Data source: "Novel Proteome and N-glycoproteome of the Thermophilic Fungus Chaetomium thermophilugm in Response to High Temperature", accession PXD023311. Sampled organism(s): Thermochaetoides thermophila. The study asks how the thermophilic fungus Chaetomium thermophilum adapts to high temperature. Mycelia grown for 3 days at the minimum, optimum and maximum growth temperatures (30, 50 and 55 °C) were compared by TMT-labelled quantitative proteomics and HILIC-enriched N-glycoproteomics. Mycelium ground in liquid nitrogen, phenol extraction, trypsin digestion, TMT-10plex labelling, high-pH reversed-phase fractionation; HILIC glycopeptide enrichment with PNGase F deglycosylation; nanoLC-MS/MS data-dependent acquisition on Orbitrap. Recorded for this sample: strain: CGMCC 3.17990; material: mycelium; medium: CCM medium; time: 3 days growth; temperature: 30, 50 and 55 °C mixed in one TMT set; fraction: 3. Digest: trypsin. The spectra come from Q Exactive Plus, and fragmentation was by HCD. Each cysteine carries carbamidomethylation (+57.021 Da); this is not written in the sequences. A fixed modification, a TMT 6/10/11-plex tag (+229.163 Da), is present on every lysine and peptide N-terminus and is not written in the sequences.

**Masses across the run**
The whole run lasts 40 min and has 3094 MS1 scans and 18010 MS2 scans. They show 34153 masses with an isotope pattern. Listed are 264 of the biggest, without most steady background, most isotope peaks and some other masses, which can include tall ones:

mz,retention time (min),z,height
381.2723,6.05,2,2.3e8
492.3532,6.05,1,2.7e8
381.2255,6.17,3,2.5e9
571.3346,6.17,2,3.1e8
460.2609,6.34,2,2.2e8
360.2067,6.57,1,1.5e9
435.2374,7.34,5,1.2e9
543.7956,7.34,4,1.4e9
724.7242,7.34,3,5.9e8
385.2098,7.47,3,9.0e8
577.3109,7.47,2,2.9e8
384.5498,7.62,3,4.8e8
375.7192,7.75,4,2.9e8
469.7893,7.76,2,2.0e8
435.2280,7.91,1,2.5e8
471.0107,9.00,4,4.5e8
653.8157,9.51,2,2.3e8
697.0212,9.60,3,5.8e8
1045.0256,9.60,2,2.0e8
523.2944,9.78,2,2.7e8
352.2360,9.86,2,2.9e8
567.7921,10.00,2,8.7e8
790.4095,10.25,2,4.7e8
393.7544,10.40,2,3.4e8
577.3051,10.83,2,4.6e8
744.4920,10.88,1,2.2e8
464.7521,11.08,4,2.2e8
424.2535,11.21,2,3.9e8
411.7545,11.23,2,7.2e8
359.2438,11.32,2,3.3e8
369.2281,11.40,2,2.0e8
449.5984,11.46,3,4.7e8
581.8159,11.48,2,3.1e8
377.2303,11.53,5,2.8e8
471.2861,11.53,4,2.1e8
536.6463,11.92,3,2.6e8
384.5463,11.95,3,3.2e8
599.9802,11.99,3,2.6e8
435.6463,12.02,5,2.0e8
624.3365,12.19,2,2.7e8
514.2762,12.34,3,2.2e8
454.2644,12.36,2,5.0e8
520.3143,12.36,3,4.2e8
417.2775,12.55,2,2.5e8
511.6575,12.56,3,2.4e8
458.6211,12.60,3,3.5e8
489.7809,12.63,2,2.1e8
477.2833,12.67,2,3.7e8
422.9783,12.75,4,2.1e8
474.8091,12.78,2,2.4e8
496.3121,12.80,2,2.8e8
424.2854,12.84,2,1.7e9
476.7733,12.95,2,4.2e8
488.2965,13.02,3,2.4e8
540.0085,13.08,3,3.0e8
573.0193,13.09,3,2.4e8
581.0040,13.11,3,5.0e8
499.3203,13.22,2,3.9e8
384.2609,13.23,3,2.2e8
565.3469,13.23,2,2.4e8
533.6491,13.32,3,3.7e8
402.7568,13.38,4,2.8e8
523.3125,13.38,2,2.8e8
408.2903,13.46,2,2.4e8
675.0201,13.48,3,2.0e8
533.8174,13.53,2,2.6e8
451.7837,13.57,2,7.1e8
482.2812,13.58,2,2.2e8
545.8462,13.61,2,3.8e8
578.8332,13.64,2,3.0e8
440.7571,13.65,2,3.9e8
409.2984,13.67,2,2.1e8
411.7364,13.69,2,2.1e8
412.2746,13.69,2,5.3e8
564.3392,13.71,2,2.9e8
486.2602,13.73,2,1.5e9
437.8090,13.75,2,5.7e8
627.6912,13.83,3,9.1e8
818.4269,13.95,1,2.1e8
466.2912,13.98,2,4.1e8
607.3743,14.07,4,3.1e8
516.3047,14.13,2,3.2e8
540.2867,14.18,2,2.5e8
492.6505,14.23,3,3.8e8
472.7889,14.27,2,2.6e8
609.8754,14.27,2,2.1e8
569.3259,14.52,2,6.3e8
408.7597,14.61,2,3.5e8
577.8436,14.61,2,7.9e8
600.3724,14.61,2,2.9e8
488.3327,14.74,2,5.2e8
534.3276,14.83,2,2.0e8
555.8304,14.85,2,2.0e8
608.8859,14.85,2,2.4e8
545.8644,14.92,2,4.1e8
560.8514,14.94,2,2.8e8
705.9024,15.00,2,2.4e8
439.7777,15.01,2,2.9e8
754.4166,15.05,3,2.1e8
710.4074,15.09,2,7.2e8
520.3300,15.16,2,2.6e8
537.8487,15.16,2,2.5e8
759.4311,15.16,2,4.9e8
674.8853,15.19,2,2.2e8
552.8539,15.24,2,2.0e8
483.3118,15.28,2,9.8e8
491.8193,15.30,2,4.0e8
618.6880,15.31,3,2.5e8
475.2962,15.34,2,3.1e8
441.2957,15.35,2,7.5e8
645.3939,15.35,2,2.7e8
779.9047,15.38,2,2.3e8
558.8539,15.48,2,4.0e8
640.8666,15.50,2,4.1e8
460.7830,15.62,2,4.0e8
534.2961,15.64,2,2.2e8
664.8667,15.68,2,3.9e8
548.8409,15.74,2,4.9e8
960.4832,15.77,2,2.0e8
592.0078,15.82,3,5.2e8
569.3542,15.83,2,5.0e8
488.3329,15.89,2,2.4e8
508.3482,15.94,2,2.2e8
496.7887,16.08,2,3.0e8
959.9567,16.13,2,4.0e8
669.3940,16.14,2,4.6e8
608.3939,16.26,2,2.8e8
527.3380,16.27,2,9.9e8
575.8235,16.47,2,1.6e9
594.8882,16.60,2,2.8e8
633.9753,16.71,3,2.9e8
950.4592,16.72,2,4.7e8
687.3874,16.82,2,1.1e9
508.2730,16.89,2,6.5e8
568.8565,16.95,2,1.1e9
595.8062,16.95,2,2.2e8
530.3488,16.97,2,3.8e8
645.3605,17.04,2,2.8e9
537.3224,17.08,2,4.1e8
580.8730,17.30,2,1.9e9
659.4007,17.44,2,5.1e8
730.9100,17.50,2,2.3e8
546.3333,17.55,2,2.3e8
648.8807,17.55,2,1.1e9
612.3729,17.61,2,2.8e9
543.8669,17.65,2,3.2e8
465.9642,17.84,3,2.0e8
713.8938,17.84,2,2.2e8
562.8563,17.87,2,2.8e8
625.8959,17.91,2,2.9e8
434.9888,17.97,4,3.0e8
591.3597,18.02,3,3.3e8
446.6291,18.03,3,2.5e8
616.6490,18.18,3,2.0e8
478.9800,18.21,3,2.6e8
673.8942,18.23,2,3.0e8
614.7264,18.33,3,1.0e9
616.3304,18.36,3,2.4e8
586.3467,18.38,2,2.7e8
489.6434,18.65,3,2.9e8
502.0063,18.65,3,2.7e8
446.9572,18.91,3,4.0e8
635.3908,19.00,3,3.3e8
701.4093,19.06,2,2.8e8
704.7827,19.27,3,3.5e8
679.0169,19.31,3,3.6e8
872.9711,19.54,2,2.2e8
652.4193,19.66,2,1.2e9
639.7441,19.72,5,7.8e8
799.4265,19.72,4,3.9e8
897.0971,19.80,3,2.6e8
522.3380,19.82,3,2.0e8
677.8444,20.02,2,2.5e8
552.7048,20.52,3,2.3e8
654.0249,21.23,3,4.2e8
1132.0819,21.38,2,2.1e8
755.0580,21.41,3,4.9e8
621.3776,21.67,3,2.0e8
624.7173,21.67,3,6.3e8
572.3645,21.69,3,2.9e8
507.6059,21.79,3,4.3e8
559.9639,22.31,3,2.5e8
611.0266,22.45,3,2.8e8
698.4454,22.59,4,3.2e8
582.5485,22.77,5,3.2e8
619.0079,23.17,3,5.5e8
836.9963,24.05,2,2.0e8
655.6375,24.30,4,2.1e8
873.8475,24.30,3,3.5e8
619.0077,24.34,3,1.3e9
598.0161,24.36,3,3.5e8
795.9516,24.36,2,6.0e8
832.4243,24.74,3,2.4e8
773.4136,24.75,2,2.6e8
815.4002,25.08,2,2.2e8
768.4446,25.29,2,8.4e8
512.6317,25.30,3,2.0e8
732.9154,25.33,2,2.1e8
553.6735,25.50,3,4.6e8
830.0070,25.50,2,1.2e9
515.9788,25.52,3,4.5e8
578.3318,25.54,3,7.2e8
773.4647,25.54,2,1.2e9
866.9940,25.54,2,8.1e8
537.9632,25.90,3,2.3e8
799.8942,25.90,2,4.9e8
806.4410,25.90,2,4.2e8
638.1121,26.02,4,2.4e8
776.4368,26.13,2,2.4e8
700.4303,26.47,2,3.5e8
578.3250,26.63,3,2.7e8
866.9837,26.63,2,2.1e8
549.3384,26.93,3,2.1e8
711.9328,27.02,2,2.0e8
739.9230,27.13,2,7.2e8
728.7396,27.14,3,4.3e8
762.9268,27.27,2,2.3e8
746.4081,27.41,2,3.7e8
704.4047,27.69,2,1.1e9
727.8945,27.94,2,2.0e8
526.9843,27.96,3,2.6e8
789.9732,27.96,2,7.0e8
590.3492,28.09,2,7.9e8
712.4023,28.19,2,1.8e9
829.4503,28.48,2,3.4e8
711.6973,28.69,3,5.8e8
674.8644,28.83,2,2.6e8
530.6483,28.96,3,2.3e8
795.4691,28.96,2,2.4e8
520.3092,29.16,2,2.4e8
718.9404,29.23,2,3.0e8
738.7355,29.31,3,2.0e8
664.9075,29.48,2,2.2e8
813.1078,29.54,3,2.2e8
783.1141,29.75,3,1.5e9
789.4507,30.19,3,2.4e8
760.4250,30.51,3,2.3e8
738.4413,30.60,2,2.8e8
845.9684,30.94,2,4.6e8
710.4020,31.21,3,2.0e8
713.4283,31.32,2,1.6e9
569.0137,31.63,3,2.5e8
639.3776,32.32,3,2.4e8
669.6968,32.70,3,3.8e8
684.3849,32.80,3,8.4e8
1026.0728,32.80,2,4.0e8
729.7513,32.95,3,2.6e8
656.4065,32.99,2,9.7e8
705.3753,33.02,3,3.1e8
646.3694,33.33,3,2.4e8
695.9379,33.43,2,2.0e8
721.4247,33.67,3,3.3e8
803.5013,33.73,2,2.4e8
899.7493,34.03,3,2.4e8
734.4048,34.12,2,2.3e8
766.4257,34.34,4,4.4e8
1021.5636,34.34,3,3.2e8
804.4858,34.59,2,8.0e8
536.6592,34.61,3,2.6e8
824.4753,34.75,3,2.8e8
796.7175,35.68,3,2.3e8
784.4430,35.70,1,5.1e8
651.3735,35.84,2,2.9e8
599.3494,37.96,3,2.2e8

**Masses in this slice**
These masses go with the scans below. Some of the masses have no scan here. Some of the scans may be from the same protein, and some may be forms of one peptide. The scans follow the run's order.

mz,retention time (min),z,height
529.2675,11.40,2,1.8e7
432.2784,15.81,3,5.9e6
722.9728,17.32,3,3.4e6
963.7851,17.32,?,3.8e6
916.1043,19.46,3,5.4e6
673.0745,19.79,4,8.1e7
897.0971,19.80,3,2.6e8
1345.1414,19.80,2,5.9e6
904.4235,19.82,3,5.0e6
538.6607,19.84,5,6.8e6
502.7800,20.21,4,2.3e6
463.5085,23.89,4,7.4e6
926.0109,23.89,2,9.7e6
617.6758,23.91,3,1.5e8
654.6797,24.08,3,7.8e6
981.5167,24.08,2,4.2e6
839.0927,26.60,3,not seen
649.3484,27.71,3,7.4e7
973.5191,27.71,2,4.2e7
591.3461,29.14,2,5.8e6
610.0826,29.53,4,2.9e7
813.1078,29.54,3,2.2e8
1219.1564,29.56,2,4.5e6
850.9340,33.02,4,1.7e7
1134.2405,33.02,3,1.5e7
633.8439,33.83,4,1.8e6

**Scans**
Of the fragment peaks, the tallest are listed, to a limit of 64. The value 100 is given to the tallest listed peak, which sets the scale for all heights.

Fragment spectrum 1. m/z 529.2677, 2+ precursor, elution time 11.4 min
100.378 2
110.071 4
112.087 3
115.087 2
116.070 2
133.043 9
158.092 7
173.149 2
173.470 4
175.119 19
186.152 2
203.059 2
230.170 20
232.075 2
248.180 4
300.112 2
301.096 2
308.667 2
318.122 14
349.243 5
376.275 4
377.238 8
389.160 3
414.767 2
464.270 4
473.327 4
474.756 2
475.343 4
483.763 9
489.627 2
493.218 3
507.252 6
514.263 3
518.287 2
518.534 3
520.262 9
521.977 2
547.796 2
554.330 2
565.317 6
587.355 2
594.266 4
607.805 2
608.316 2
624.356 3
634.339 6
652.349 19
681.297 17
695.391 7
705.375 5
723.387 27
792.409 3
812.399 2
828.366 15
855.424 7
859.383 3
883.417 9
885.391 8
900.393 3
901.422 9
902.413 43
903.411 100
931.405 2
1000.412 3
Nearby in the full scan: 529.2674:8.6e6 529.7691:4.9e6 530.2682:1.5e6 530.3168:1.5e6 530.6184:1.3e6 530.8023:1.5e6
First choice: FSTSACR
How sure: confident, 99%
Not ruled out: nothing close
Assigned peaks: 175.119 (y1 +R), 493.218 (y4 +SAC), 594.266 (y5 +T), 681.297 (y6 +S), 377.238 (b1 +F), 464.270 (b2 +S), 565.317 (b3 +T), 652.349 (b4 +S), 723.387 (b5 +A), 883.417 (b6 +C), 158.092 (y1-NH3), 318.122 (y2-NH3), 389.160 (y3-NH3), 634.339 (b4-H2O), 705.375 (b5-H2O), 349.243 (a1), 624.356 (a4), 695.391 (a5), 855.424 (a6), 520.262 (precursor-H2O++), 112.087 (R-NH3 immonium), 133.043 (C(cam) immonium), 230.170 (cleaved tag)

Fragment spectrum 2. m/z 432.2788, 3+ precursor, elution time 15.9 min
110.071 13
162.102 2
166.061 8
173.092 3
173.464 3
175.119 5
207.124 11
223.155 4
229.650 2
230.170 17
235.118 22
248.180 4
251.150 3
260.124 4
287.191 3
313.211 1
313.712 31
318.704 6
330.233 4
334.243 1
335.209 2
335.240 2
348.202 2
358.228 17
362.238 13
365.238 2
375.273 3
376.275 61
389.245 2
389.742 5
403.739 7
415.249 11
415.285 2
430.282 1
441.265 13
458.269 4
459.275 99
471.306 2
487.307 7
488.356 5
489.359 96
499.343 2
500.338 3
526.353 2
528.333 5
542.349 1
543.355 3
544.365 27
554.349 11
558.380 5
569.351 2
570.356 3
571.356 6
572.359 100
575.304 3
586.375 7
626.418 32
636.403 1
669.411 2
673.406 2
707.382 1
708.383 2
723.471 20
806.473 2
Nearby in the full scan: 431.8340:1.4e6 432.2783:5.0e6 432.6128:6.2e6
First choice: GATIPHLK
How sure: confident, 99%
Not ruled out: nothing close
Assigned peaks: 376.275 (y1 +K), 489.359 (y2 +L), 626.418 (y3 +H), 313.712 (y3++), 723.471 (y4 +P), 362.238 (y4++), 287.191 (b1 +G), 358.228 (b2 +A), 459.275 (b3 +T), 572.359 (b4 +I), 669.411 (b5 +P), 806.473 (b6 +H), 403.739 (b6++), 441.265 (b3-H2O), 554.349 (b4-H2O), 330.233 (a2), 544.365 (a4), 173.092 (AT internal), 207.124 (PH-CO internal), 223.155 (HL-CO internal), 235.118 (PH internal), 251.150 (HL internal), 348.202 (IPH internal), 110.071 (H immonium), 230.170 (cleaved tag)

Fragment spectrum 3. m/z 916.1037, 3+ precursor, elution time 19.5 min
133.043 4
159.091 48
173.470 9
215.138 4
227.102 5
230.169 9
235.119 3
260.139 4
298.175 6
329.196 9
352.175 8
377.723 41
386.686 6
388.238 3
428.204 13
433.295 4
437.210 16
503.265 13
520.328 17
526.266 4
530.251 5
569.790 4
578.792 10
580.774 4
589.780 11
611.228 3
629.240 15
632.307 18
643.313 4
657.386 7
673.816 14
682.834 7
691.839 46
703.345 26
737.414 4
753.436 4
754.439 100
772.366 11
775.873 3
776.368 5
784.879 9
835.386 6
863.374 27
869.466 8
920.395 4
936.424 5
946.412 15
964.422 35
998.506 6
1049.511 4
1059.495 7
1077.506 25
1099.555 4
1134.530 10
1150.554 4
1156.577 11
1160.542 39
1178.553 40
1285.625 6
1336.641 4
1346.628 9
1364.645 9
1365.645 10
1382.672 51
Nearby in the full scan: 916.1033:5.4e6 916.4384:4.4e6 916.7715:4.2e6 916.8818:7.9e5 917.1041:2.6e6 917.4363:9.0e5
First choice: no reliable match

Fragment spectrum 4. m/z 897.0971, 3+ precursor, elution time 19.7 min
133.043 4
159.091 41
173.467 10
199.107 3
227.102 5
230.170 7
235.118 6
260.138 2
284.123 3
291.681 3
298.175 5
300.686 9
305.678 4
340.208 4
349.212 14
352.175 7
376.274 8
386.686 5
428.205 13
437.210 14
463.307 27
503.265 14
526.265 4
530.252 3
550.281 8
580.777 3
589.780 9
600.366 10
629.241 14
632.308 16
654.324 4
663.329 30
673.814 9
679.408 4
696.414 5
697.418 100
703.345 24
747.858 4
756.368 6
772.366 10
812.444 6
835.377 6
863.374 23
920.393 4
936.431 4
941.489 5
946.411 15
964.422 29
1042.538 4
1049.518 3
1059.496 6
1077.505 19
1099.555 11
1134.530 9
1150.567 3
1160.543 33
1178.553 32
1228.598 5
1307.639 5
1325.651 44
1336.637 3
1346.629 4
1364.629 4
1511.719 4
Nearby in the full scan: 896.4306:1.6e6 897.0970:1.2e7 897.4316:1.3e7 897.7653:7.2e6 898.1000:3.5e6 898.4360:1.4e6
First choice: SADEACTLTWPEGTEDPHSK
How sure: confident, 99%
Not ruled out: nothing close
Assigned peaks: 376.274 (y1 +K), 463.307 (y2 +S), 600.366 (y3 +H), 300.686 (y3++), 697.418 (y4 +P), 349.212 (y4++), 812.444 (y5 +D), 941.489 (y6 +E), 1042.538 (y7 +T), 1099.555 (y8 +G), 550.281 (y8++), 1228.598 (y9 +E), 1325.651 (y10 +P), 663.329 (y10++), 1511.719 (y11 +W), 756.368 (y11++), 503.265 (b3 +SAD), 632.308 (b4 +E), 703.345 (b5 +A), 863.374 (b6 +C), 964.422 (b7 +T), 1077.505 (b8 +L), 1178.553 (b9 +T), 1364.629 (b10 +W), 291.681 (y3-H2O++), 679.408 (y4-H2O), 340.208 (y4-H2O++), 1307.639 (y10-H2O), 654.324 (y10-H2O++), 747.858 (y11-NH3++), 946.411 (b7-H2O), 1059.496 (b8-H2O), 1160.543 (b9-H2O), 1346.629 (b10-H2O), 835.377 (a6), 936.431 (a7), 1336.637 (a10), 199.107 (PE-CO internal), 227.102 (PE internal), 235.118 (PH internal), 284.123 (PEG internal), 629.241 (PEGTED internal), 133.043 (C(cam) immonium), 159.091 (W immonium), 230.170 (cleaved tag)

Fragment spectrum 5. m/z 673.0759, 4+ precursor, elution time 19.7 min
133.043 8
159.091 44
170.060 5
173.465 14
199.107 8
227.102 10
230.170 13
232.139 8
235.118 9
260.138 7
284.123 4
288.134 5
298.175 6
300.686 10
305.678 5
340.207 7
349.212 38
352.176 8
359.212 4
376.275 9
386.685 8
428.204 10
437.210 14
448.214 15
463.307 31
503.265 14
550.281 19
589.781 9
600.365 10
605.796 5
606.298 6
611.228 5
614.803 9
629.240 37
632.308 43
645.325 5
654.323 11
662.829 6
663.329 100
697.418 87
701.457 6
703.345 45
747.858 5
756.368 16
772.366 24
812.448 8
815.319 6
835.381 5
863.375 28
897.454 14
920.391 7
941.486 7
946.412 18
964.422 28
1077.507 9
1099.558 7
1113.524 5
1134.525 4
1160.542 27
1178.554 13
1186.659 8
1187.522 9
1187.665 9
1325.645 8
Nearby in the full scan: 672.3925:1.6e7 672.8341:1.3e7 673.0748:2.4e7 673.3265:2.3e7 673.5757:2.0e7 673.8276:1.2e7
The same neutral mass as scan 4, in a different charge state and at about the same time. The peaks in common include scan 4's y4++, y5, y6, y8, y8++, y10, y10++ and y11++.
First choice: SADEACTLTWPEGTEDPHSK
How sure: confident, 99%
Not ruled out: nothing close
Assigned peaks: 376.275 (y1 +K), 463.307 (y2 +S), 600.365 (y3 +H), 300.686 (y3++), 697.418 (y4 +P), 349.212 (y4++), 812.448 (y5 +D), 941.486 (y6 +E), 1099.558 (y8 +GT), 550.281 (y8++), 614.803 (y9++ +E), 1325.645 (y10 +P), 663.329 (y10++), 756.368 (y11++ +W), 503.265 (b3 +SAD), 632.308 (b4 +E), 703.345 (b5 +A), 863.375 (b6 +C), 964.422 (b7 +T), 1077.507 (b8 +L), 1178.554 (b9 +T), 340.207 (y4-H2O++), 605.796 (y9-H2O++), 654.323 (y10-H2O++), 747.858 (y11-NH3++), 946.412 (b7-H2O), 1160.542 (b9-H2O), 835.381 (a6), 199.107 (PE-CO internal), 227.102 (PE internal), 235.118 (PH internal), 260.138 (TW-CO internal), 284.123 (PEG internal), 288.134 (TW internal), 629.240 (PEGTED internal), 133.043 (C(cam) immonium), 159.091 (W immonium), 230.170 (cleaved tag), 606.298 (y9-H2O++ 13C)

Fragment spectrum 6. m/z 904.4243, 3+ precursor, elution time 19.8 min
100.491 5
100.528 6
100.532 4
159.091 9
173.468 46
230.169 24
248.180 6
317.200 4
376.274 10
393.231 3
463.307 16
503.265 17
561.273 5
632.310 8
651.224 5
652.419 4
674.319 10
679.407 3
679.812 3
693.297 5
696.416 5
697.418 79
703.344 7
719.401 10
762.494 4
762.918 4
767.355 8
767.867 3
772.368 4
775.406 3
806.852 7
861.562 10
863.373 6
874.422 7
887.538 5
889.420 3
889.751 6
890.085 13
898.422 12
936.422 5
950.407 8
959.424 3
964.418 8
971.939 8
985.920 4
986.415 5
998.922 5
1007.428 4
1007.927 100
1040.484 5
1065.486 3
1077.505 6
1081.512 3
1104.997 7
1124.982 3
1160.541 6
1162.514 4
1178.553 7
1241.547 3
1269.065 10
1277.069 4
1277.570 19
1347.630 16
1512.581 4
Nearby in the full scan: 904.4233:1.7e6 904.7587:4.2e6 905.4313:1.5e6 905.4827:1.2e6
Compared with scan 5, the neutral mass is about 21.98 Da heavier. The peaks in common include scan 5's b5, b6, b7, b8, b9, y1, y2 and y4. Shifted by that mass, divided by the ion's charge: that scan's y10 to 1347.630, y10++ to 674.319, y11++ to 767.355.
First choice: SADEACTLTWPEGTEDPHSK with a sodium ion in place of a proton (+21.982 Da); the site is not settled
How sure: fairly confident, 90%
Not ruled out: nothing close
Assigned peaks: 376.274 (y1 +K), 463.307 (y2 +S), 697.418 (y4 +PH), 1347.630 (y10), 674.319 (y10++), 767.355 (y11++ +W), 874.422 (y13++ +LT), 1040.484 (y16++ +ACT), 1104.997 (y17++ +E), 1162.514 (y18++ +D), 317.200 (b1 +S), 503.265 (b3 +AD), 632.310 (b4 +E), 703.344 (b5 +A), 863.373 (b6 +C), 964.418 (b7 +T), 1077.505 (b8 +L), 1178.553 (b9 +T), 1124.982 (b18++), 679.407 (y4-H2O), 1160.541 (b9-H2O), 936.422 (a7), 898.422 (precursor-H2O+++), 651.224 (PE(na)GTED internal), 159.091 (W immonium), 230.169 (cleaved tag)

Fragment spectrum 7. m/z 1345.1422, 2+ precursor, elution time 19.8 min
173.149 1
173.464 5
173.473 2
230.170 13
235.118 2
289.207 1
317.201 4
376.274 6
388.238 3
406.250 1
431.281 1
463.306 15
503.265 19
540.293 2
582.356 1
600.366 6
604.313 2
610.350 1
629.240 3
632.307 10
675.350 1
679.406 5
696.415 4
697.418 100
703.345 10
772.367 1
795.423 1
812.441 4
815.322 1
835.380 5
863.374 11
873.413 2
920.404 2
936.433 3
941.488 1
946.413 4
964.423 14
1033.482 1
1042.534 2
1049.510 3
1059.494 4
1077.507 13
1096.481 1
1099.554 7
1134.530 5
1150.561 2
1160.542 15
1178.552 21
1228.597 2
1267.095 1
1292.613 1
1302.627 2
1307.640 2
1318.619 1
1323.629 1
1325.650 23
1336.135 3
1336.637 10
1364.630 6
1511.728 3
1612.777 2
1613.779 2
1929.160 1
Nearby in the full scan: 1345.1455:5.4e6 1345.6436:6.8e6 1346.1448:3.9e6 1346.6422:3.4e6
The same neutral mass as scan 4, at another charge and at about the same time. Shared peaks include that scan's y4, y5, y6, y7, y8, y9, y10 and y11.
First choice: SADEACTLTWPEGTEDPHSK
How sure: confident, 99%
Not ruled out: nothing close
Assigned peaks: 376.274 (y1 +K), 463.306 (y2 +S), 600.366 (y3 +H), 697.418 (y4 +P), 812.441 (y5 +D), 941.488 (y6 +E), 1042.534 (y7 +T), 1099.554 (y8 +G), 1228.597 (y9 +E), 1325.650 (y10 +P), 1511.728 (y11 +W), 1612.777 (y12 +T), 317.201 (b1 +S), 388.238 (b2 +A), 503.265 (b3 +D), 632.307 (b4 +E), 703.345 (b5 +A), 863.374 (b6 +C), 964.423 (b7 +T), 1077.507 (b8 +L), 1178.552 (b9 +T), 1364.630 (b10 +W), 582.356 (y3-H2O), 679.406 (y4-H2O), 795.423 (y5-NH3), 1307.640 (y10-H2O), 946.413 (b7-H2O), 1059.494 (b8-H2O), 1160.542 (b9-H2O), 289.207 (a1), 604.313 (a4), 675.350 (a5), 835.380 (a6), 936.433 (a7), 1049.510 (a8), 1150.561 (a9), 1336.135 (precursor-H2O++), 1336.637 (precursor-NH3++), 235.118 (PH internal), 629.240 (PEGTED internal), 230.170 (cleaved tag), 1613.779 (y12 13C)

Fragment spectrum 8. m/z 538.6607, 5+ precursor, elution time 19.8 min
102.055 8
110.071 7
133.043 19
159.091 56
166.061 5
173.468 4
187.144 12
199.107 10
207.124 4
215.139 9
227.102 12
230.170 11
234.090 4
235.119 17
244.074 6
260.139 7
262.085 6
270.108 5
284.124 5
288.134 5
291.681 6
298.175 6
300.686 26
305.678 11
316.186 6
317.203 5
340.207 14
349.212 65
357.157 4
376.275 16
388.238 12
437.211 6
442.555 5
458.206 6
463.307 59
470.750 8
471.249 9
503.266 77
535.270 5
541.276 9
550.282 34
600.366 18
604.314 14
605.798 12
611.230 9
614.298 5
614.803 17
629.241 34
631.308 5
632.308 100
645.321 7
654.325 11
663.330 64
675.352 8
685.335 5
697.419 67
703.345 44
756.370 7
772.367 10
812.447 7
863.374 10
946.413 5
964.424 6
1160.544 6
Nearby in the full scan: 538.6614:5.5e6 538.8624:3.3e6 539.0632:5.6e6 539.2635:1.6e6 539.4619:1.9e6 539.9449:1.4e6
The same neutral mass as scan 4, in a different charge state and at about the same time. Recurring here: that scan's y3, y3++, y4, y4++, y5, y8++, y10++ and y11++.
First choice: SADEACTLTWPEGTEDPHSK
How sure: confident, 99%
Not ruled out: nothing close
Assigned peaks: 376.275 (y1 +K), 463.307 (y2 +S), 600.366 (y3 +H), 300.686 (y3++), 697.419 (y4 +P), 349.212 (y4++), 812.447 (y5 +D), 471.249 (y6++ +E), 550.282 (y8++ +GT), 614.803 (y9++ +E), 663.330 (y10++ +P), 442.555 (y10+++), 756.370 (y11++ +W), 317.203 (b1 +S), 388.238 (b2 +A), 503.266 (b3 +D), 632.308 (b4 +E), 703.345 (b5 +A), 863.374 (b6 +C), 964.424 (b7 +T), 291.681 (y3-H2O++), 340.207 (y4-H2O++), 541.276 (y8-H2O++), 605.798 (y9-H2O++), 654.325 (y10-H2O++), 614.298 (b4-H2O), 685.335 (b5-H2O), 946.413 (b7-H2O), 1160.544 (b9-H2O), 604.314 (a4), 675.352 (a5), 187.144 (TL-CO internal), 199.107 (PE-CO internal), 207.124 (PH-CO internal), 215.139 (TL internal), 227.102 (PE internal), 234.090 (CT-CO internal), 235.119 (PH internal), 244.074 (CT-H2O internal), 260.139 (TW-CO internal), 262.085 (CT internal), 284.124 (PEG internal), 288.134 (TW internal), 298.175 (TLT-H2O internal), 316.186 (TLT internal), 629.241 (PEGTED internal), 102.055 (E immonium), 110.071 (H immonium), 133.043 (C(cam) immonium), 159.091 (W immonium), 230.170 (cleaved tag)

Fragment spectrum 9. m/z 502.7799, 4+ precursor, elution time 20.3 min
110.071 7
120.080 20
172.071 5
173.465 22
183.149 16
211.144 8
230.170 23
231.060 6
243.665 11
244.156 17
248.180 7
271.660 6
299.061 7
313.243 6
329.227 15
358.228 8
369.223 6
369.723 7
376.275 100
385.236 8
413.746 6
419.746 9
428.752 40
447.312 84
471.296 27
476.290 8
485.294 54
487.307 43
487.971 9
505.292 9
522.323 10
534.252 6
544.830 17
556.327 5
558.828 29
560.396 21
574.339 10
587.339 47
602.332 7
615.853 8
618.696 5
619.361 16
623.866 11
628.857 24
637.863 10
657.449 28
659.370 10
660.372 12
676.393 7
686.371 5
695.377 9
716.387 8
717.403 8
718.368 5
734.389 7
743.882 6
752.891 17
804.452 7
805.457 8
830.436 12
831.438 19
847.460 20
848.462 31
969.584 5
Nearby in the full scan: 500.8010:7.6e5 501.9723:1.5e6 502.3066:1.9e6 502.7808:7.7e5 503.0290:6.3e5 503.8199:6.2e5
First choice: RVFHSLFGTN(deam)DQK
How sure: confident, 99%
Not ruled out: nothing close
Assigned peaks: 376.275 (y1 +K), 619.361 (y3 +DQ), 734.389 (y4 +N(deam)), 385.236 (b4++), 428.752 (b5++ +S), 969.584 (b6 +L), 485.294 (b6++), 558.828 (b7++ +F), 587.339 (b8++ +G), 637.863 (b9++ +T), 695.377 (b10++ +N(deam)), 752.891 (b11++ +D), 487.307 (y2-NH3), 244.156 (y2-NH3++), 602.332 (y3-NH3), 419.746 (b5-H2O++), 476.290 (b6-H2O++), 628.857 (b9-H2O++), 686.371 (b10-H2O++), 743.882 (b11-H2O++), 231.060 (N(deam)D internal), 110.071 (H immonium), 120.080 (F immonium), 230.170 (cleaved tag)

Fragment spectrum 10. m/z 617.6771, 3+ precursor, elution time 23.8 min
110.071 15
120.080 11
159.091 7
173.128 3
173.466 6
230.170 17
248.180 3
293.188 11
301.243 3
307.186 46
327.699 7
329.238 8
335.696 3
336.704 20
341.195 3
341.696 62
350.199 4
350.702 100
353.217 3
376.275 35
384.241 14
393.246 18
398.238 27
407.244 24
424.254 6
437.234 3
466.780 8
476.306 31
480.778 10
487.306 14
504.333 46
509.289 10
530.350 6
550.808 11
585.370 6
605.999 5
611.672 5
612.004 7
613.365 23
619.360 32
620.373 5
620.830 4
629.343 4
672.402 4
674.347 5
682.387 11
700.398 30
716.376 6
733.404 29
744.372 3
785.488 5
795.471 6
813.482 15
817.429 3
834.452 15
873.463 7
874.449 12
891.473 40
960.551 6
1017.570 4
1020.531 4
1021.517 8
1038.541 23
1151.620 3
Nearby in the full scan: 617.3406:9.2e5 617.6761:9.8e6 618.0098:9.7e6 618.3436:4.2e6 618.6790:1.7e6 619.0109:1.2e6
Against scan 9, this peptide measures about 157.08 Da lighter. The peaks in common include scan 9's y1 and y3. Shifted by that mass, divided by the ion's charge: scan 9's b11++ to 674.347 (b10++ here).
First choice: VFHSLFGTNDQK
How sure: confident, 99%
Not ruled out: nothing close
Assigned peaks: 376.275 (y1 +K), 504.333 (y2 +Q), 619.360 (y3 +D), 733.404 (y4 +N), 834.452 (y5 +T), 891.473 (y6 +G), 1038.541 (y7 +F), 1151.620 (y8 +L), 329.238 (b1 +V), 476.306 (b2 +F), 613.365 (b3 +H), 307.186 (b3++), 700.398 (b4 +S), 350.702 (b4++), 813.482 (b5 +L), 407.244 (b5++), 960.551 (b6 +F), 480.778 (b6++), 1017.570 (b7 +G), 509.289 (b7++), 674.347 (b10++ +TND), 487.306 (y2-NH3), 716.376 (y4-NH3), 817.429 (y5-NH3), 873.463 (y6-H2O), 874.449 (y6-NH3), 437.234 (y6-H2O++), 1020.531 (y7-H2O), 1021.517 (y7-NH3), 682.387 (b4-H2O), 341.696 (b4-H2O++), 795.471 (b5-H2O), 398.238 (b5-H2O++), 550.808 (b8-H2O++), 301.243 (a1), 585.370 (a3), 672.402 (a4), 785.488 (a5), 611.672 (precursor-H2O+++), 612.004 (precursor-NH3+++), 110.071 (H immonium), 120.080 (F immonium), 230.170 (cleaved tag)

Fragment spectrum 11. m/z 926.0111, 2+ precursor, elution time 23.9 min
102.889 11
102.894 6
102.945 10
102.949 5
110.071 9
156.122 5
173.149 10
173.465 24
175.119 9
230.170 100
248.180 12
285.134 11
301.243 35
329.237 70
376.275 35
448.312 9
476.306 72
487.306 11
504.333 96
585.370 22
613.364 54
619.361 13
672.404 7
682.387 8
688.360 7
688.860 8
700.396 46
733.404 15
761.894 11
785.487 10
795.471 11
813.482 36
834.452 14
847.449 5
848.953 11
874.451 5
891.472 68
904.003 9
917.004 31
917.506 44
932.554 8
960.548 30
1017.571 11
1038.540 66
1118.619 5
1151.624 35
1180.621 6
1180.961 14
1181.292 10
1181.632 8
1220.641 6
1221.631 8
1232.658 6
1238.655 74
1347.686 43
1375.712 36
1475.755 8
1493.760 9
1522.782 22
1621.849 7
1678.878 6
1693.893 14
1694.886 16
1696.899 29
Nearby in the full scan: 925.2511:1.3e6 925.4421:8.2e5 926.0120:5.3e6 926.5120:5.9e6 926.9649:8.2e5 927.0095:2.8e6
Same neutral mass as scan 10, at another charge and at about the same time. Recurring here: that scan's y1, y2, y3, y4, y5, y6, y7 and y8.
First choice: VFHSLFGTNDQK
How sure: confident, 99%
Not ruled out: nothing close
Assigned peaks: 376.275 (y1 +K), 504.333 (y2 +Q), 619.361 (y3 +D), 733.404 (y4 +N), 834.452 (y5 +T), 891.472 (y6 +G), 1038.540 (y7 +F), 1151.624 (y8 +L), 1238.655 (y9 +S), 1375.712 (y10 +H), 688.360 (y10++), 1522.782 (y11 +F), 761.894 (y11++), 329.237 (b1 +V), 476.306 (b2 +F), 613.364 (b3 +H), 700.396 (b4 +S), 813.482 (b5 +L), 960.548 (b6 +F), 1017.571 (b7 +G), 1118.619 (b8 +T), 1232.658 (b9 +N), 1347.686 (b10 +D), 1475.755 (b11 +Q), 487.306 (y2-NH3), 874.451 (y6-NH3), 1220.641 (y9-H2O), 1221.631 (y9-NH3), 682.387 (b4-H2O), 795.471 (b5-H2O), 301.243 (a1), 448.312 (a2), 585.370 (a3), 672.404 (a4), 785.487 (a5), 932.554 (a6), 917.004 (precursor-H2O++), 285.134 (FH internal), 110.071 (H immonium), 230.170 (cleaved tag), 688.860 (y10++ 13C), 917.506 (precursor-H2O++ 13C)

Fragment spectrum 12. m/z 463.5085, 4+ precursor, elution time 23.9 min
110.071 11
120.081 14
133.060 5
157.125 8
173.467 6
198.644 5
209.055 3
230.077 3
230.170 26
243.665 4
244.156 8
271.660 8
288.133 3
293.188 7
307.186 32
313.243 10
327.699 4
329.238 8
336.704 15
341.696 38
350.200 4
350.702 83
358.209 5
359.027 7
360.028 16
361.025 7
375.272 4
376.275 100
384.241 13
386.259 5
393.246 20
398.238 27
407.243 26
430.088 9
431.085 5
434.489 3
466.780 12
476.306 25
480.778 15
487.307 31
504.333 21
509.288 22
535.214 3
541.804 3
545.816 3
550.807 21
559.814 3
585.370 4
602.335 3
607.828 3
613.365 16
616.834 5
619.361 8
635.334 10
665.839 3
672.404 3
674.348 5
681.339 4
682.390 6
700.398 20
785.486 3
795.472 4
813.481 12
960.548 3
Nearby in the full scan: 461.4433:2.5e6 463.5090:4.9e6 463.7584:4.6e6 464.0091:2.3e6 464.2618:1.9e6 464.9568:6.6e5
The same neutral mass as scan 11, in a different charge state and at about the same time. The peaks in common include scan 11's b2, b3, b4, b5, b6, y1, y2 and y3.
First choice: VFHSLFGTNDQK
How sure: confident, 99%
Not ruled out: nothing close
Assigned peaks: 376.275 (y1 +K), 504.333 (y2 +Q), 619.361 (y3 +D), 329.238 (b1 +V), 476.306 (b2 +F), 613.365 (b3 +H), 307.186 (b3++), 700.398 (b4 +S), 350.702 (b4++), 813.481 (b5 +L), 407.243 (b5++), 960.548 (b6 +F), 480.778 (b6++), 509.288 (b7++ +G), 559.814 (b8++ +T), 616.834 (b9++ +N), 674.348 (b10++ +D), 487.307 (y2-NH3), 244.156 (y2-NH3++), 602.335 (y3-NH3), 682.390 (b4-H2O), 341.696 (b4-H2O++), 795.472 (b5-H2O), 398.238 (b5-H2O++), 550.807 (b8-H2O++), 607.828 (b9-H2O++), 665.839 (b10-NH3++), 585.370 (a3), 672.404 (a4), 785.486 (a5), 230.077 (ND internal), 110.071 (H immonium), 120.081 (F immonium), 230.170 (cleaved tag)

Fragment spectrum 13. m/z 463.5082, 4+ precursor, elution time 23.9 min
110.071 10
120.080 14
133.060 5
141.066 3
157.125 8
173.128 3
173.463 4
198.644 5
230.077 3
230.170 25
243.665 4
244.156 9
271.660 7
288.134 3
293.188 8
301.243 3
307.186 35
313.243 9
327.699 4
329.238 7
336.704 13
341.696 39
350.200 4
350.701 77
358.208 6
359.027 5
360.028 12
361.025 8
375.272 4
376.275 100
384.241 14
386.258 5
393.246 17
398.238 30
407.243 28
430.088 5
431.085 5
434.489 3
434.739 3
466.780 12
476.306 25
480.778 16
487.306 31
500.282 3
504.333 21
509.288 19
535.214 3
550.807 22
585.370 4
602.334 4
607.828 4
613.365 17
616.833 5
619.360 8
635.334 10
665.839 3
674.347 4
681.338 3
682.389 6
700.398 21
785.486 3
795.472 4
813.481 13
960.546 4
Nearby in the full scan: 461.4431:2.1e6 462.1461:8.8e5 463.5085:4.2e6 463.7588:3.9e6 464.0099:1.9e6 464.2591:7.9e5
Same precursor as scan 12 and at about the same time. Recurring here: scan 12's b6, b6++, b7++, b9++, b10++, y1, y2 and y3.
First choice: VFHSLFGTNDQK
How sure: confident, 99%
Not ruled out: nothing close
Assigned peaks: 376.275 (y1 +K), 504.333 (y2 +Q), 619.360 (y3 +D), 329.238 (b1 +V), 476.306 (b2 +F), 613.365 (b3 +H), 307.186 (b3++), 700.398 (b4 +S), 350.701 (b4++), 813.481 (b5 +L), 407.243 (b5++), 960.546 (b6 +F), 480.778 (b6++), 509.288 (b7++ +G), 616.833 (b9++ +TN), 674.347 (b10++ +D), 487.306 (y2-NH3), 244.156 (y2-NH3++), 602.334 (y3-NH3), 682.389 (b4-H2O), 341.696 (b4-H2O++), 795.472 (b5-H2O), 398.238 (b5-H2O++), 500.282 (b7-H2O++), 550.807 (b8-H2O++), 607.828 (b9-H2O++), 665.839 (b10-NH3++), 301.243 (a1), 585.370 (a3), 785.486 (a5), 230.077 (ND internal), 110.071 (H immonium), 120.080 (F immonium), 230.170 (cleaved tag)

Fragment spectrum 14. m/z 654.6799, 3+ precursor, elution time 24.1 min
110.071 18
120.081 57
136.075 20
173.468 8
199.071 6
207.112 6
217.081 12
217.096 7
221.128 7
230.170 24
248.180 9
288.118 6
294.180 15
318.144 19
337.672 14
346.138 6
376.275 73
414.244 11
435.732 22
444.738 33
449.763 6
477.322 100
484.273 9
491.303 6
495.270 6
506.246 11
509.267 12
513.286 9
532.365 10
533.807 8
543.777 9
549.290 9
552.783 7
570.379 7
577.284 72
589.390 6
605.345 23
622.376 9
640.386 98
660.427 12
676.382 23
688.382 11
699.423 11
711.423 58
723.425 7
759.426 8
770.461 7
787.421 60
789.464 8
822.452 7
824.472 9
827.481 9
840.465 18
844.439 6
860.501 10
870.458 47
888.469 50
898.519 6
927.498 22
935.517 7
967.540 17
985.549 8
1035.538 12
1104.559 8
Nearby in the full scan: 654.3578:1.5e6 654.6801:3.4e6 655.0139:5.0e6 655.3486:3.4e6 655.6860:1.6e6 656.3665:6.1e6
First choice: EM(ox)APLTFSEAYTK
How sure: confident, 99%
Not ruled out: nothing close
Assigned peaks: 376.275 (y1 +K), 477.322 (y2 +T), 640.386 (y3 +Y), 711.423 (y4 +A), 840.465 (y5 +E), 927.498 (y6 +S), 506.246 (b2 +EM(ox)), 577.284 (b3 +A), 787.421 (b5 +PL), 888.469 (b6 +T), 1035.538 (b7 +F), 622.376 (y3-H2O), 822.452 (y5-H2O), 513.286 (b3-CH4SO), 723.425 (b5-CH4SO), 824.472 (b6-CH4SO), 870.458 (b6-H2O), 1104.559 (b8-H2O), 549.290 (a3), 759.426 (a5), 199.071 (SE-H2O internal), 217.081 (SE internal), 288.118 (SEA internal), 120.081 (F immonium), 136.075 (Y immonium), 230.170 (cleaved tag)

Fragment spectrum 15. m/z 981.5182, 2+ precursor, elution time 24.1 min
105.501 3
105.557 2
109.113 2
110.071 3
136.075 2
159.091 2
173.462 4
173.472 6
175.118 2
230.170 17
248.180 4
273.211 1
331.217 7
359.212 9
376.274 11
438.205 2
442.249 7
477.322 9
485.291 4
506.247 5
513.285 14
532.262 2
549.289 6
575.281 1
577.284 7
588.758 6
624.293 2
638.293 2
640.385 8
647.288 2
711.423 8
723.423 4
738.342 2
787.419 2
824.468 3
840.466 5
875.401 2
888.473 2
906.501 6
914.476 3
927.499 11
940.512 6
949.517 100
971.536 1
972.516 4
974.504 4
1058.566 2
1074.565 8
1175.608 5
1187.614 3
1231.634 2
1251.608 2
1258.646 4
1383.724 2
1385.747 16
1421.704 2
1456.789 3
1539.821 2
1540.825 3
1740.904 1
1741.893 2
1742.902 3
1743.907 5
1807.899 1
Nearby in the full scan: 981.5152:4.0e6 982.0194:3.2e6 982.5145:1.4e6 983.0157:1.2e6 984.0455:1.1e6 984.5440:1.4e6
Same neutral mass as scan 14, at another charge and at about the same time. The peaks in common include that scan's b5, b6, y1, y2, y3, y4, y5 and y6.
First choice: EM(ox)APLTFSEAYTK
How sure: confident, 99%
Not ruled out: nothing close
Assigned peaks: 376.274 (y1 +K), 477.322 (y2 +T), 640.385 (y3 +Y), 711.423 (y4 +A), 840.466 (y5 +E), 927.499 (y6 +S), 1074.565 (y7 +F), 1175.608 (y8 +T), 1385.747 (y10 +PL), 1456.789 (y11 +A), 359.212 (b1 +E), 506.247 (b2 +M(ox)), 577.284 (b3 +A), 787.419 (b5 +PL), 888.473 (b6 +T), 1251.608 (b9 +FSE), 1539.821 (y12-CH4SO), 442.249 (b2-CH4SO), 513.285 (b3-CH4SO), 723.423 (b5-CH4SO), 824.468 (b6-CH4SO), 971.536 (b7-CH4SO), 1058.566 (b8-CH4SO), 1187.614 (b9-CH4SO), 1258.646 (b10-CH4SO), 1421.704 (b11-CH4SO), 331.217 (a1), 549.289 (a3), 949.517 (precursor-CH4SO++), 972.516 (precursor-H2O++), 136.075 (Y immonium), 230.170 (cleaved tag), 1540.825 (y12-CH4SO 13C)

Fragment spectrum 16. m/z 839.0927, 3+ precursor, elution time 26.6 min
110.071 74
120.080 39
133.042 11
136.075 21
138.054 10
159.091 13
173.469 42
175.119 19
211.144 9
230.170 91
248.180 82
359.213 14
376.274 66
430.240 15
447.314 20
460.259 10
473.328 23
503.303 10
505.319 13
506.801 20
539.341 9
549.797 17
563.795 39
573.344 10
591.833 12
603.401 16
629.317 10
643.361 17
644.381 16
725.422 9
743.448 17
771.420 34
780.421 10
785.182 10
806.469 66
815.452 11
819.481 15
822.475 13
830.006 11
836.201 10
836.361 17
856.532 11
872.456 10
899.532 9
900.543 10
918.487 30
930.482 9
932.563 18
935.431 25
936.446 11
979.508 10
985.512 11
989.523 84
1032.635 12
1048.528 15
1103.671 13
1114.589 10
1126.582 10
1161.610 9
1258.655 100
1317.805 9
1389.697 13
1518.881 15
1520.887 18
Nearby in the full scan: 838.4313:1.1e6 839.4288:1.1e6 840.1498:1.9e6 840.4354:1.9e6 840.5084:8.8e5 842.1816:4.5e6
First choice: ALNDAGFAHMPLIVGCGAQSTR
How sure: confident, 99%
Not ruled out: nothing close
Assigned peaks: 175.119 (y1 +R), 836.361 (y8), 935.431 (y9 +V), 1048.528 (y10 +I), 1161.610 (y11 +L), 1258.655 (y12 +P), 1389.697 (y13 +M), 643.361 (b4), 771.420 (b6 +AG), 918.487 (b7 +F), 989.523 (b8 +A), 1126.582 (b9 +H), 563.795 (b9++), 629.317 (b10++ +M), 110.071 (H immonium), 120.080 (F immonium), 133.042 (C(cam) immonium), 230.170 (cleaved tag)

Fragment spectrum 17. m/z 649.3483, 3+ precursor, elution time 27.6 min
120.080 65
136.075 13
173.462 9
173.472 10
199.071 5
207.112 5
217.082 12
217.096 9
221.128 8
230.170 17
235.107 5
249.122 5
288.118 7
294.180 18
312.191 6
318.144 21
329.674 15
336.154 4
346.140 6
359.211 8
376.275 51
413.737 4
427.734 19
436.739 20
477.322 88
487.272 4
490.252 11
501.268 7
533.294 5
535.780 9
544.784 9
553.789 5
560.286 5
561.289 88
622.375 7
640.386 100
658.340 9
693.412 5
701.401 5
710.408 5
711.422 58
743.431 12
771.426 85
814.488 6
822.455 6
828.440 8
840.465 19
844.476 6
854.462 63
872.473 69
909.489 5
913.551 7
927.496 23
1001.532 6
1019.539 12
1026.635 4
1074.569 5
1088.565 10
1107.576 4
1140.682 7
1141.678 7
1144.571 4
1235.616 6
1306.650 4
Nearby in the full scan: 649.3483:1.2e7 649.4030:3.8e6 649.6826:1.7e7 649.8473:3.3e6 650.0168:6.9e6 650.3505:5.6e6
Compared with scan 14, this peptide measures about 15.99 Da lighter. Shared peaks include scan 14's y1, y2, y3, y4, y5 and y6. Moved by the same mass: scan 14's b2 to 490.252, b3 to 561.289, b5 to 771.426, b6 to 872.473, b7 to 1019.539.
First choice: EMAPLTFSEAYTK
How sure: confident, 99%
Not ruled out: nothing close
Assigned peaks: 376.275 (y1 +K), 477.322 (y2 +T), 640.386 (y3 +Y), 711.422 (y4 +A), 840.465 (y5 +E), 927.496 (y6 +S), 1074.569 (y7 +F), 359.211 (b1 +E), 490.252 (b2 +M), 561.289 (b3 +A), 658.340 (b4 +P), 771.426 (b5 +L), 872.473 (b6 +T), 1019.539 (b7 +F), 1235.616 (b9 +SE), 1306.650 (b10 +A), 622.375 (y3-H2O), 693.412 (y4-H2O), 822.455 (y5-H2O), 909.489 (y6-H2O), 854.462 (b6-H2O), 1001.532 (b7-H2O), 1088.565 (b8-H2O), 533.294 (a3), 743.431 (a5), 844.476 (a6), 199.071 (SE-H2O internal), 207.112 (FS-CO internal), 217.082 (SE internal), 217.096 (FS-H2O internal), 221.128 (TF-CO internal), 235.107 (FS internal), 249.122 (TF internal), 288.118 (SEA internal), 294.180 (PLT-H2O internal), 312.191 (PLT internal), 318.144 (TFS-H2O internal), 336.154 (TFS internal), 120.080 (F immonium), 136.075 (Y immonium), 230.170 (cleaved tag)

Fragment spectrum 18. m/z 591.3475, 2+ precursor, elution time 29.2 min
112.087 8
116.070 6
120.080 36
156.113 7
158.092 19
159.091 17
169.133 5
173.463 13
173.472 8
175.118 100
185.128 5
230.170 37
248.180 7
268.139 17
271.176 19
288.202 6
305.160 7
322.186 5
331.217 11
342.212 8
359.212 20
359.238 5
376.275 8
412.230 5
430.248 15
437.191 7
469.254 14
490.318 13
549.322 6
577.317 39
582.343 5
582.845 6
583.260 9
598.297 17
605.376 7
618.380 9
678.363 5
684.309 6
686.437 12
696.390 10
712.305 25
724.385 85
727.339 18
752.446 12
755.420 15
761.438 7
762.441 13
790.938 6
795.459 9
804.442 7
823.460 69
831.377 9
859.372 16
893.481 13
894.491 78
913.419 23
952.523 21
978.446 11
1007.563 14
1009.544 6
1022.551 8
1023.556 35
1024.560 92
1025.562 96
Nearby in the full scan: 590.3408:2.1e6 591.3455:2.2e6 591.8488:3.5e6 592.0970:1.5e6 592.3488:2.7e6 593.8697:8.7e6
First choice: EAFFVALR
How sure: confident, 99%
Not ruled out: nothing close
Assigned peaks: 175.118 (y1 +R), 288.202 (y2 +L), 359.238 (y3 +A), 605.376 (y5 +FV), 752.446 (y6 +F), 359.212 (b1 +E), 430.248 (b2 +A), 577.317 (b3 +F), 724.385 (b4 +F), 823.460 (b5 +V), 894.491 (b6 +A), 158.092 (y1-NH3), 271.176 (y2-NH3), 342.212 (y3-NH3), 331.217 (a1), 549.322 (a3), 696.390 (a4), 795.459 (a5), 582.343 (precursor-H2O++), 185.128 (AL internal), 112.087 (R-NH3 immonium), 120.080 (F immonium), 230.170 (cleaved tag), 582.845 (precursor-H2O++ 13C)

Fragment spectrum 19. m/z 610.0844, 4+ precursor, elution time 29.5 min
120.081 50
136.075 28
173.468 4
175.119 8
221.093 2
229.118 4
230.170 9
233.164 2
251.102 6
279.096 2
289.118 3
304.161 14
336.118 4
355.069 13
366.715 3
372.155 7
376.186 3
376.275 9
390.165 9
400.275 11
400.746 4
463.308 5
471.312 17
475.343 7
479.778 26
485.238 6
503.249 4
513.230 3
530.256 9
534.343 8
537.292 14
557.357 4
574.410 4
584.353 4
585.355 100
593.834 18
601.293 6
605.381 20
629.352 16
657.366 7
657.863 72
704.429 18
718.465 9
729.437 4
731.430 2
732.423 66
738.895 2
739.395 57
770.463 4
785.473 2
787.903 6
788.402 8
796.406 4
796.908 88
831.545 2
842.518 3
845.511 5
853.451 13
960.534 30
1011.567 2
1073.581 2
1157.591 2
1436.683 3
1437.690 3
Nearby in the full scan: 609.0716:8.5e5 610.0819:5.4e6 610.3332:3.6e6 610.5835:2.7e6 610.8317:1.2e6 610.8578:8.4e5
First choice: GLANFLDYGAIDKAPEER
How sure: confident, 99%
Not ruled out: nothing close
Assigned peaks: 175.119 (y1 +R), 304.161 (y2 +E), 530.256 (y4 +PE), 601.293 (y5 +A), 479.778 (y6++ +K), 1073.581 (y7 +D), 537.292 (y7++), 593.834 (y8++ +I), 629.352 (y9++ +A), 657.863 (y10++ +G), 739.395 (y11++ +Y), 796.908 (y12++ +D), 853.451 (y13++ +L), 400.275 (b2 +GL), 471.312 (b3 +A), 585.355 (b4 +N), 732.423 (b5 +F), 845.511 (b6 +L), 960.534 (b7 +D), 513.230 (y4-NH3), 787.903 (y12-H2O++), 788.402 (y12-NH3++), 557.357 (a4), 704.429 (a5), 221.093 (YG internal), 229.118 (LD internal), 251.102 (DY-CO internal), 279.096 (DY internal), 336.118 (DYG internal), 376.186 (FLD internal), 120.081 (F immonium), 136.075 (Y immonium), 230.170 (cleaved tag)

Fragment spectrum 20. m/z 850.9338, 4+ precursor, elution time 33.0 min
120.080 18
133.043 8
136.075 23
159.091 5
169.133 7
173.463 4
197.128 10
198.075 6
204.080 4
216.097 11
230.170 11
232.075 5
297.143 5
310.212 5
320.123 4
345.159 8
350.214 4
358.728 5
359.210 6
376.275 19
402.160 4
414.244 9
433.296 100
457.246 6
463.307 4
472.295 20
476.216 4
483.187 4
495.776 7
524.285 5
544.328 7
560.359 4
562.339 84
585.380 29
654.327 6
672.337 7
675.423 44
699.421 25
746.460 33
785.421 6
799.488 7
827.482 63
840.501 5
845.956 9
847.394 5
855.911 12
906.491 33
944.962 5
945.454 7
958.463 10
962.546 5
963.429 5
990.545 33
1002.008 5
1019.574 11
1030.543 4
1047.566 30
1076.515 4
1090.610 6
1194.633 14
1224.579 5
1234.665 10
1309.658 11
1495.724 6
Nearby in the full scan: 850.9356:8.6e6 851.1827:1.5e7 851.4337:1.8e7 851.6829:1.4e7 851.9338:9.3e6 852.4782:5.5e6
First choice: ELLNQYGFDGENTPVIM(ox)GSALCALEGK
How sure: confident, 99%
Not ruled out: nothing close
Assigned peaks: 376.275 (y1 +K), 433.296 (y2 +G), 562.339 (y3 +E), 675.423 (y4 +L), 746.460 (y5 +A), 906.491 (y6 +C), 1019.574 (y7 +L), 1090.610 (y8 +A), 1234.665 (y10 +GS), 845.956 (y14++), 359.210 (b1 +E), 472.295 (b2 +L), 585.380 (b3 +L), 699.421 (b4 +N), 827.482 (b5 +Q), 990.545 (b6 +Y), 1047.566 (b7 +G), 1194.633 (b8 +F), 1309.658 (b9 +D), 1495.724 (b11 +GE), 544.328 (y3-H2O), 1030.543 (b7-NH3), 799.488 (a5), 962.546 (a6), 169.133 (PV-CO internal), 197.128 (PV internal), 204.080 (CA-CO internal), 216.097 (NT internal), 232.075 (CA internal), 310.212 (PVI internal), 320.123 (GFD internal), 345.159 (ALC internal), 402.160 (GENT internal), 457.246 (PVIM(ox) internal), 483.187 (YGFD internal), 120.080 (F immonium), 133.043 (C(cam) immonium), 136.075 (Y immonium), 230.170 (cleaved tag)

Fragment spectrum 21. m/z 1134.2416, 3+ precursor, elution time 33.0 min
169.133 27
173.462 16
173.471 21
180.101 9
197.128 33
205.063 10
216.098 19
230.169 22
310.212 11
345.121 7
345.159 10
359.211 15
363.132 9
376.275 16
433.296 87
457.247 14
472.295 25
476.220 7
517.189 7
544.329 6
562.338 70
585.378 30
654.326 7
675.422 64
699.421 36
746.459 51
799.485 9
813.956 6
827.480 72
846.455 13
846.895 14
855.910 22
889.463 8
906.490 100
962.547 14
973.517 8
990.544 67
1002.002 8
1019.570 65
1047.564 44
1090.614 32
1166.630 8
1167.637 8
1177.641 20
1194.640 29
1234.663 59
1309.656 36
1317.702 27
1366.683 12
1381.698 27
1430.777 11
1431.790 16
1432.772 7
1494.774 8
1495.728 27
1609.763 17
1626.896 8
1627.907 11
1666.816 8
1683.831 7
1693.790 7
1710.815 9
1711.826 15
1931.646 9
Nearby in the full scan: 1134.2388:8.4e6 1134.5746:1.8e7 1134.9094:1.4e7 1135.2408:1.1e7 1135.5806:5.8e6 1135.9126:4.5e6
The same neutral mass as scan 20, at another charge and at about the same time. The peaks in common include scan 20's y2, y3, y4, y5, y6, y7, y8 and y10.
First choice: ELLNQYGFDGENTPVIM(ox)GSALCALEGK
How sure: confident, 99%
Not ruled out: nothing close
Assigned peaks: 376.275 (y1 +K), 433.296 (y2 +G), 562.338 (y3 +E), 675.422 (y4 +L), 746.459 (y5 +A), 906.490 (y6 +C), 1019.570 (y7 +L), 1090.614 (y8 +A), 1177.641 (y9 +S), 1234.663 (y10 +G), 1381.698 (y11 +M(ox)), 1494.774 (y12 +I), 359.211 (b1 +E), 472.295 (b2 +L), 585.378 (b3 +L), 699.421 (b4 +N), 827.480 (b5 +Q), 990.544 (b6 +Y), 1047.564 (b7 +G), 1194.640 (b8 +F), 1309.656 (b9 +D), 1366.683 (b10 +G), 1495.728 (b11 +E), 1609.763 (b12 +N), 1710.815 (b13 +T), 544.329 (y3-H2O), 889.463 (y6-NH3), 1317.702 (y11-CH4SO), 1430.777 (y12-CH4SO), 1626.896 (y14-CH4SO), 973.517 (b6-NH3), 1693.790 (b13-NH3), 799.485 (a5), 962.547 (a6), 1166.630 (a8), 169.133 (PV-CO internal), 197.128 (PV internal), 205.063 (M(ox)G internal), 216.098 (NT internal), 310.212 (PVI internal), 345.159 (ALC internal), 363.132 (M(ox)GSA internal), 457.247 (PVIM(ox) internal), 230.169 (cleaved tag), 1167.637 (a8 13C), 1431.790 (y12-CH4SO 13C), 1627.907 (y14-CH4SO 13C), 1711.826 (b13 13C)

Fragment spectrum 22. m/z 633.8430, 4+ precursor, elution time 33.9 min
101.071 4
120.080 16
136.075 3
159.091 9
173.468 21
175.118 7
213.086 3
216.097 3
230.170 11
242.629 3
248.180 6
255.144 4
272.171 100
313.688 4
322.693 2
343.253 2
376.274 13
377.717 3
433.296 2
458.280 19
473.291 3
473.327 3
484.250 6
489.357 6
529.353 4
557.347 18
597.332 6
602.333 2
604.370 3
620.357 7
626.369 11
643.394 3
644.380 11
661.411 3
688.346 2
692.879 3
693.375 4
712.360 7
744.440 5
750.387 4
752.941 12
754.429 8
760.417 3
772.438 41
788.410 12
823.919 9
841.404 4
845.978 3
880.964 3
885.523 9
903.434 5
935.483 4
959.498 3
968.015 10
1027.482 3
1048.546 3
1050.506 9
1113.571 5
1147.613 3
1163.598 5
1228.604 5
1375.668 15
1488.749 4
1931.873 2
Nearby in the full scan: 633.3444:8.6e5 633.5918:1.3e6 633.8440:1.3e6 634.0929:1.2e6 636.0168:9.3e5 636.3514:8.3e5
First choice: IDVSQIFDKWEDIPDPR at M+1
How sure: confident, 99%
Not ruled out: nothing close
Assigned peaks: 175.118 (y1 +R), 272.171 (y2 +P), 484.250 (y4 +PD), 242.629 (y4++), 597.332 (y5 +I), 712.360 (y6 +D), 841.404 (y7 +E), 1027.482 (y8 +W), 692.879 (y9++ +K), 750.387 (y10++ +D), 823.919 (y11++ +F), 343.253 (b1 +I), 458.280 (b2 +D), 557.347 (b3 +V), 644.380 (b4 +S), 772.438 (b5 +Q), 885.523 (b6 +I), 1147.613 (b8 +FD), 752.941 (b9++ +K), 845.978 (b10++ +W), 968.015 (b12++ +ED), 255.144 (y2-NH3), 935.483 (y13-H2O++), 626.369 (b4-H2O), 754.429 (b5-H2O), 959.498 (b12-NH3++), 529.353 (a3), 744.440 (a5), 213.086 (PD internal), 216.097 (SQ internal), 473.291 (DK internal), 620.357 (FDK internal), 788.410 (DKWE internal), 101.071 (Q immonium), 120.080 (F immonium), 159.091 (W immonium), 230.170 (cleaved tag), 693.375 (y9++ 13C)

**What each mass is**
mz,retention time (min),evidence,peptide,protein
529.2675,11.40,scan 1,FSTSACR,"Probable enoyl-CoA hydratase, mitochondrial (G0SFG9)"
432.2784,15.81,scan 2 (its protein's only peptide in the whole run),GATIPHLK,deoxyribose-phosphate aldolase (G0S2T5) (rests on one peptide)
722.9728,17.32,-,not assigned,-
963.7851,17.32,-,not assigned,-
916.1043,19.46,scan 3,not assigned,-
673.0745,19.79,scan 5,SADEACTLTWPEGTEDPHSK,Elongation factor Tu (G0SGB5)
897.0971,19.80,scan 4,SADEACTLTWPEGTEDPHSK,Elongation factor Tu (G0SGB5)
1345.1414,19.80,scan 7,SADEACTLTWPEGTEDPHSK,Elongation factor Tu (G0SGB5)
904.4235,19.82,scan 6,SADEACTLTWPEGTEDPHSK with a sodium ion in place of a proton (+21.982 Da) (unlocalised),Elongation factor Tu (G0SGB5)
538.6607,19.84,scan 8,SADEACTLTWPEGTEDPHSK,Elongation factor Tu (G0SGB5)
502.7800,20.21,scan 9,RVFHSLFGTN(deam)DQK,"Probable enoyl-CoA hydratase, mitochondrial (G0SFG9)"
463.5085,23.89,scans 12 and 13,VFHSLFGTNDQK,"Probable enoyl-CoA hydratase, mitochondrial (G0SFG9)"
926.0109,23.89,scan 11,VFHSLFGTNDQK,"Probable enoyl-CoA hydratase, mitochondrial (G0SFG9)"
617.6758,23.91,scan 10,VFHSLFGTNDQK,"Probable enoyl-CoA hydratase, mitochondrial (G0SFG9)"
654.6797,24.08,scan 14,EM(ox)APLTFSEAYTK,"Probable enoyl-CoA hydratase, mitochondrial (G0SFG9)"
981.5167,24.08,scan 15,EM(ox)APLTFSEAYTK,"Probable enoyl-CoA hydratase, mitochondrial (G0SFG9)"
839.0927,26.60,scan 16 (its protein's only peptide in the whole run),ALNDAGFAHMPLIVGCGAQSTR,Putative dihydrodipicolinate protein (G0SA18) (rests on one peptide)
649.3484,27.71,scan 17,EMAPLTFSEAYTK,"Probable enoyl-CoA hydratase, mitochondrial (G0SFG9)"
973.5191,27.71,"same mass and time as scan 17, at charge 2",EMAPLTFSEAYTK,"Probable enoyl-CoA hydratase, mitochondrial (G0SFG9)"
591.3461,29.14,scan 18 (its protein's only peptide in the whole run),EAFFVALR,"rRNA methyltransferase 2, mitochondrial (G0S9B4) (rests on one peptide)"
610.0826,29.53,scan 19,GLANFLDYGAIDKAPEER,Elongation factor Tu (G0SGB5)
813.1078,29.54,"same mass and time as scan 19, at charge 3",GLANFLDYGAIDKAPEER,Elongation factor Tu (G0SGB5)
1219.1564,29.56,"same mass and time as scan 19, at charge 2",GLANFLDYGAIDKAPEER,Elongation factor Tu (G0SGB5)
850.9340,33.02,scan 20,ELLNQYGFDGENTPVIM(ox)GSALCALEGK,Elongation factor Tu (G0SGB5)
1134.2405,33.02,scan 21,ELLNQYGFDGENTPVIM(ox)GSALCALEGK,Elongation factor Tu (G0SGB5)
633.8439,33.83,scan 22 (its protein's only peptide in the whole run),IDVSQIFDKWEDIPDPR at M+1,rRNA biogenesis protein RRP5 (G0S6T5) (rests on one peptide)

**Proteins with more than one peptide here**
- Scans 1, 9, 10, 11, 12, 13, 14, 15 and 17: 4 peptides of Probable enoyl-CoA hydratase, mitochondrial (CTHT_0070770, G0SFG9, Chaetomium thermophilum). These scans cover residues 27-33, 102-114 and 263-275 of its 292 residues.
- Scans 4, 5, 6, 7, 8, 19, 20 and 21: 3 peptides of Elongation factor Tu (CTHT_0065730, G0SGB5, Chaetomium thermophilum). These scans cover residues 82-99, 198-224 and 380-399 of its 444 residues.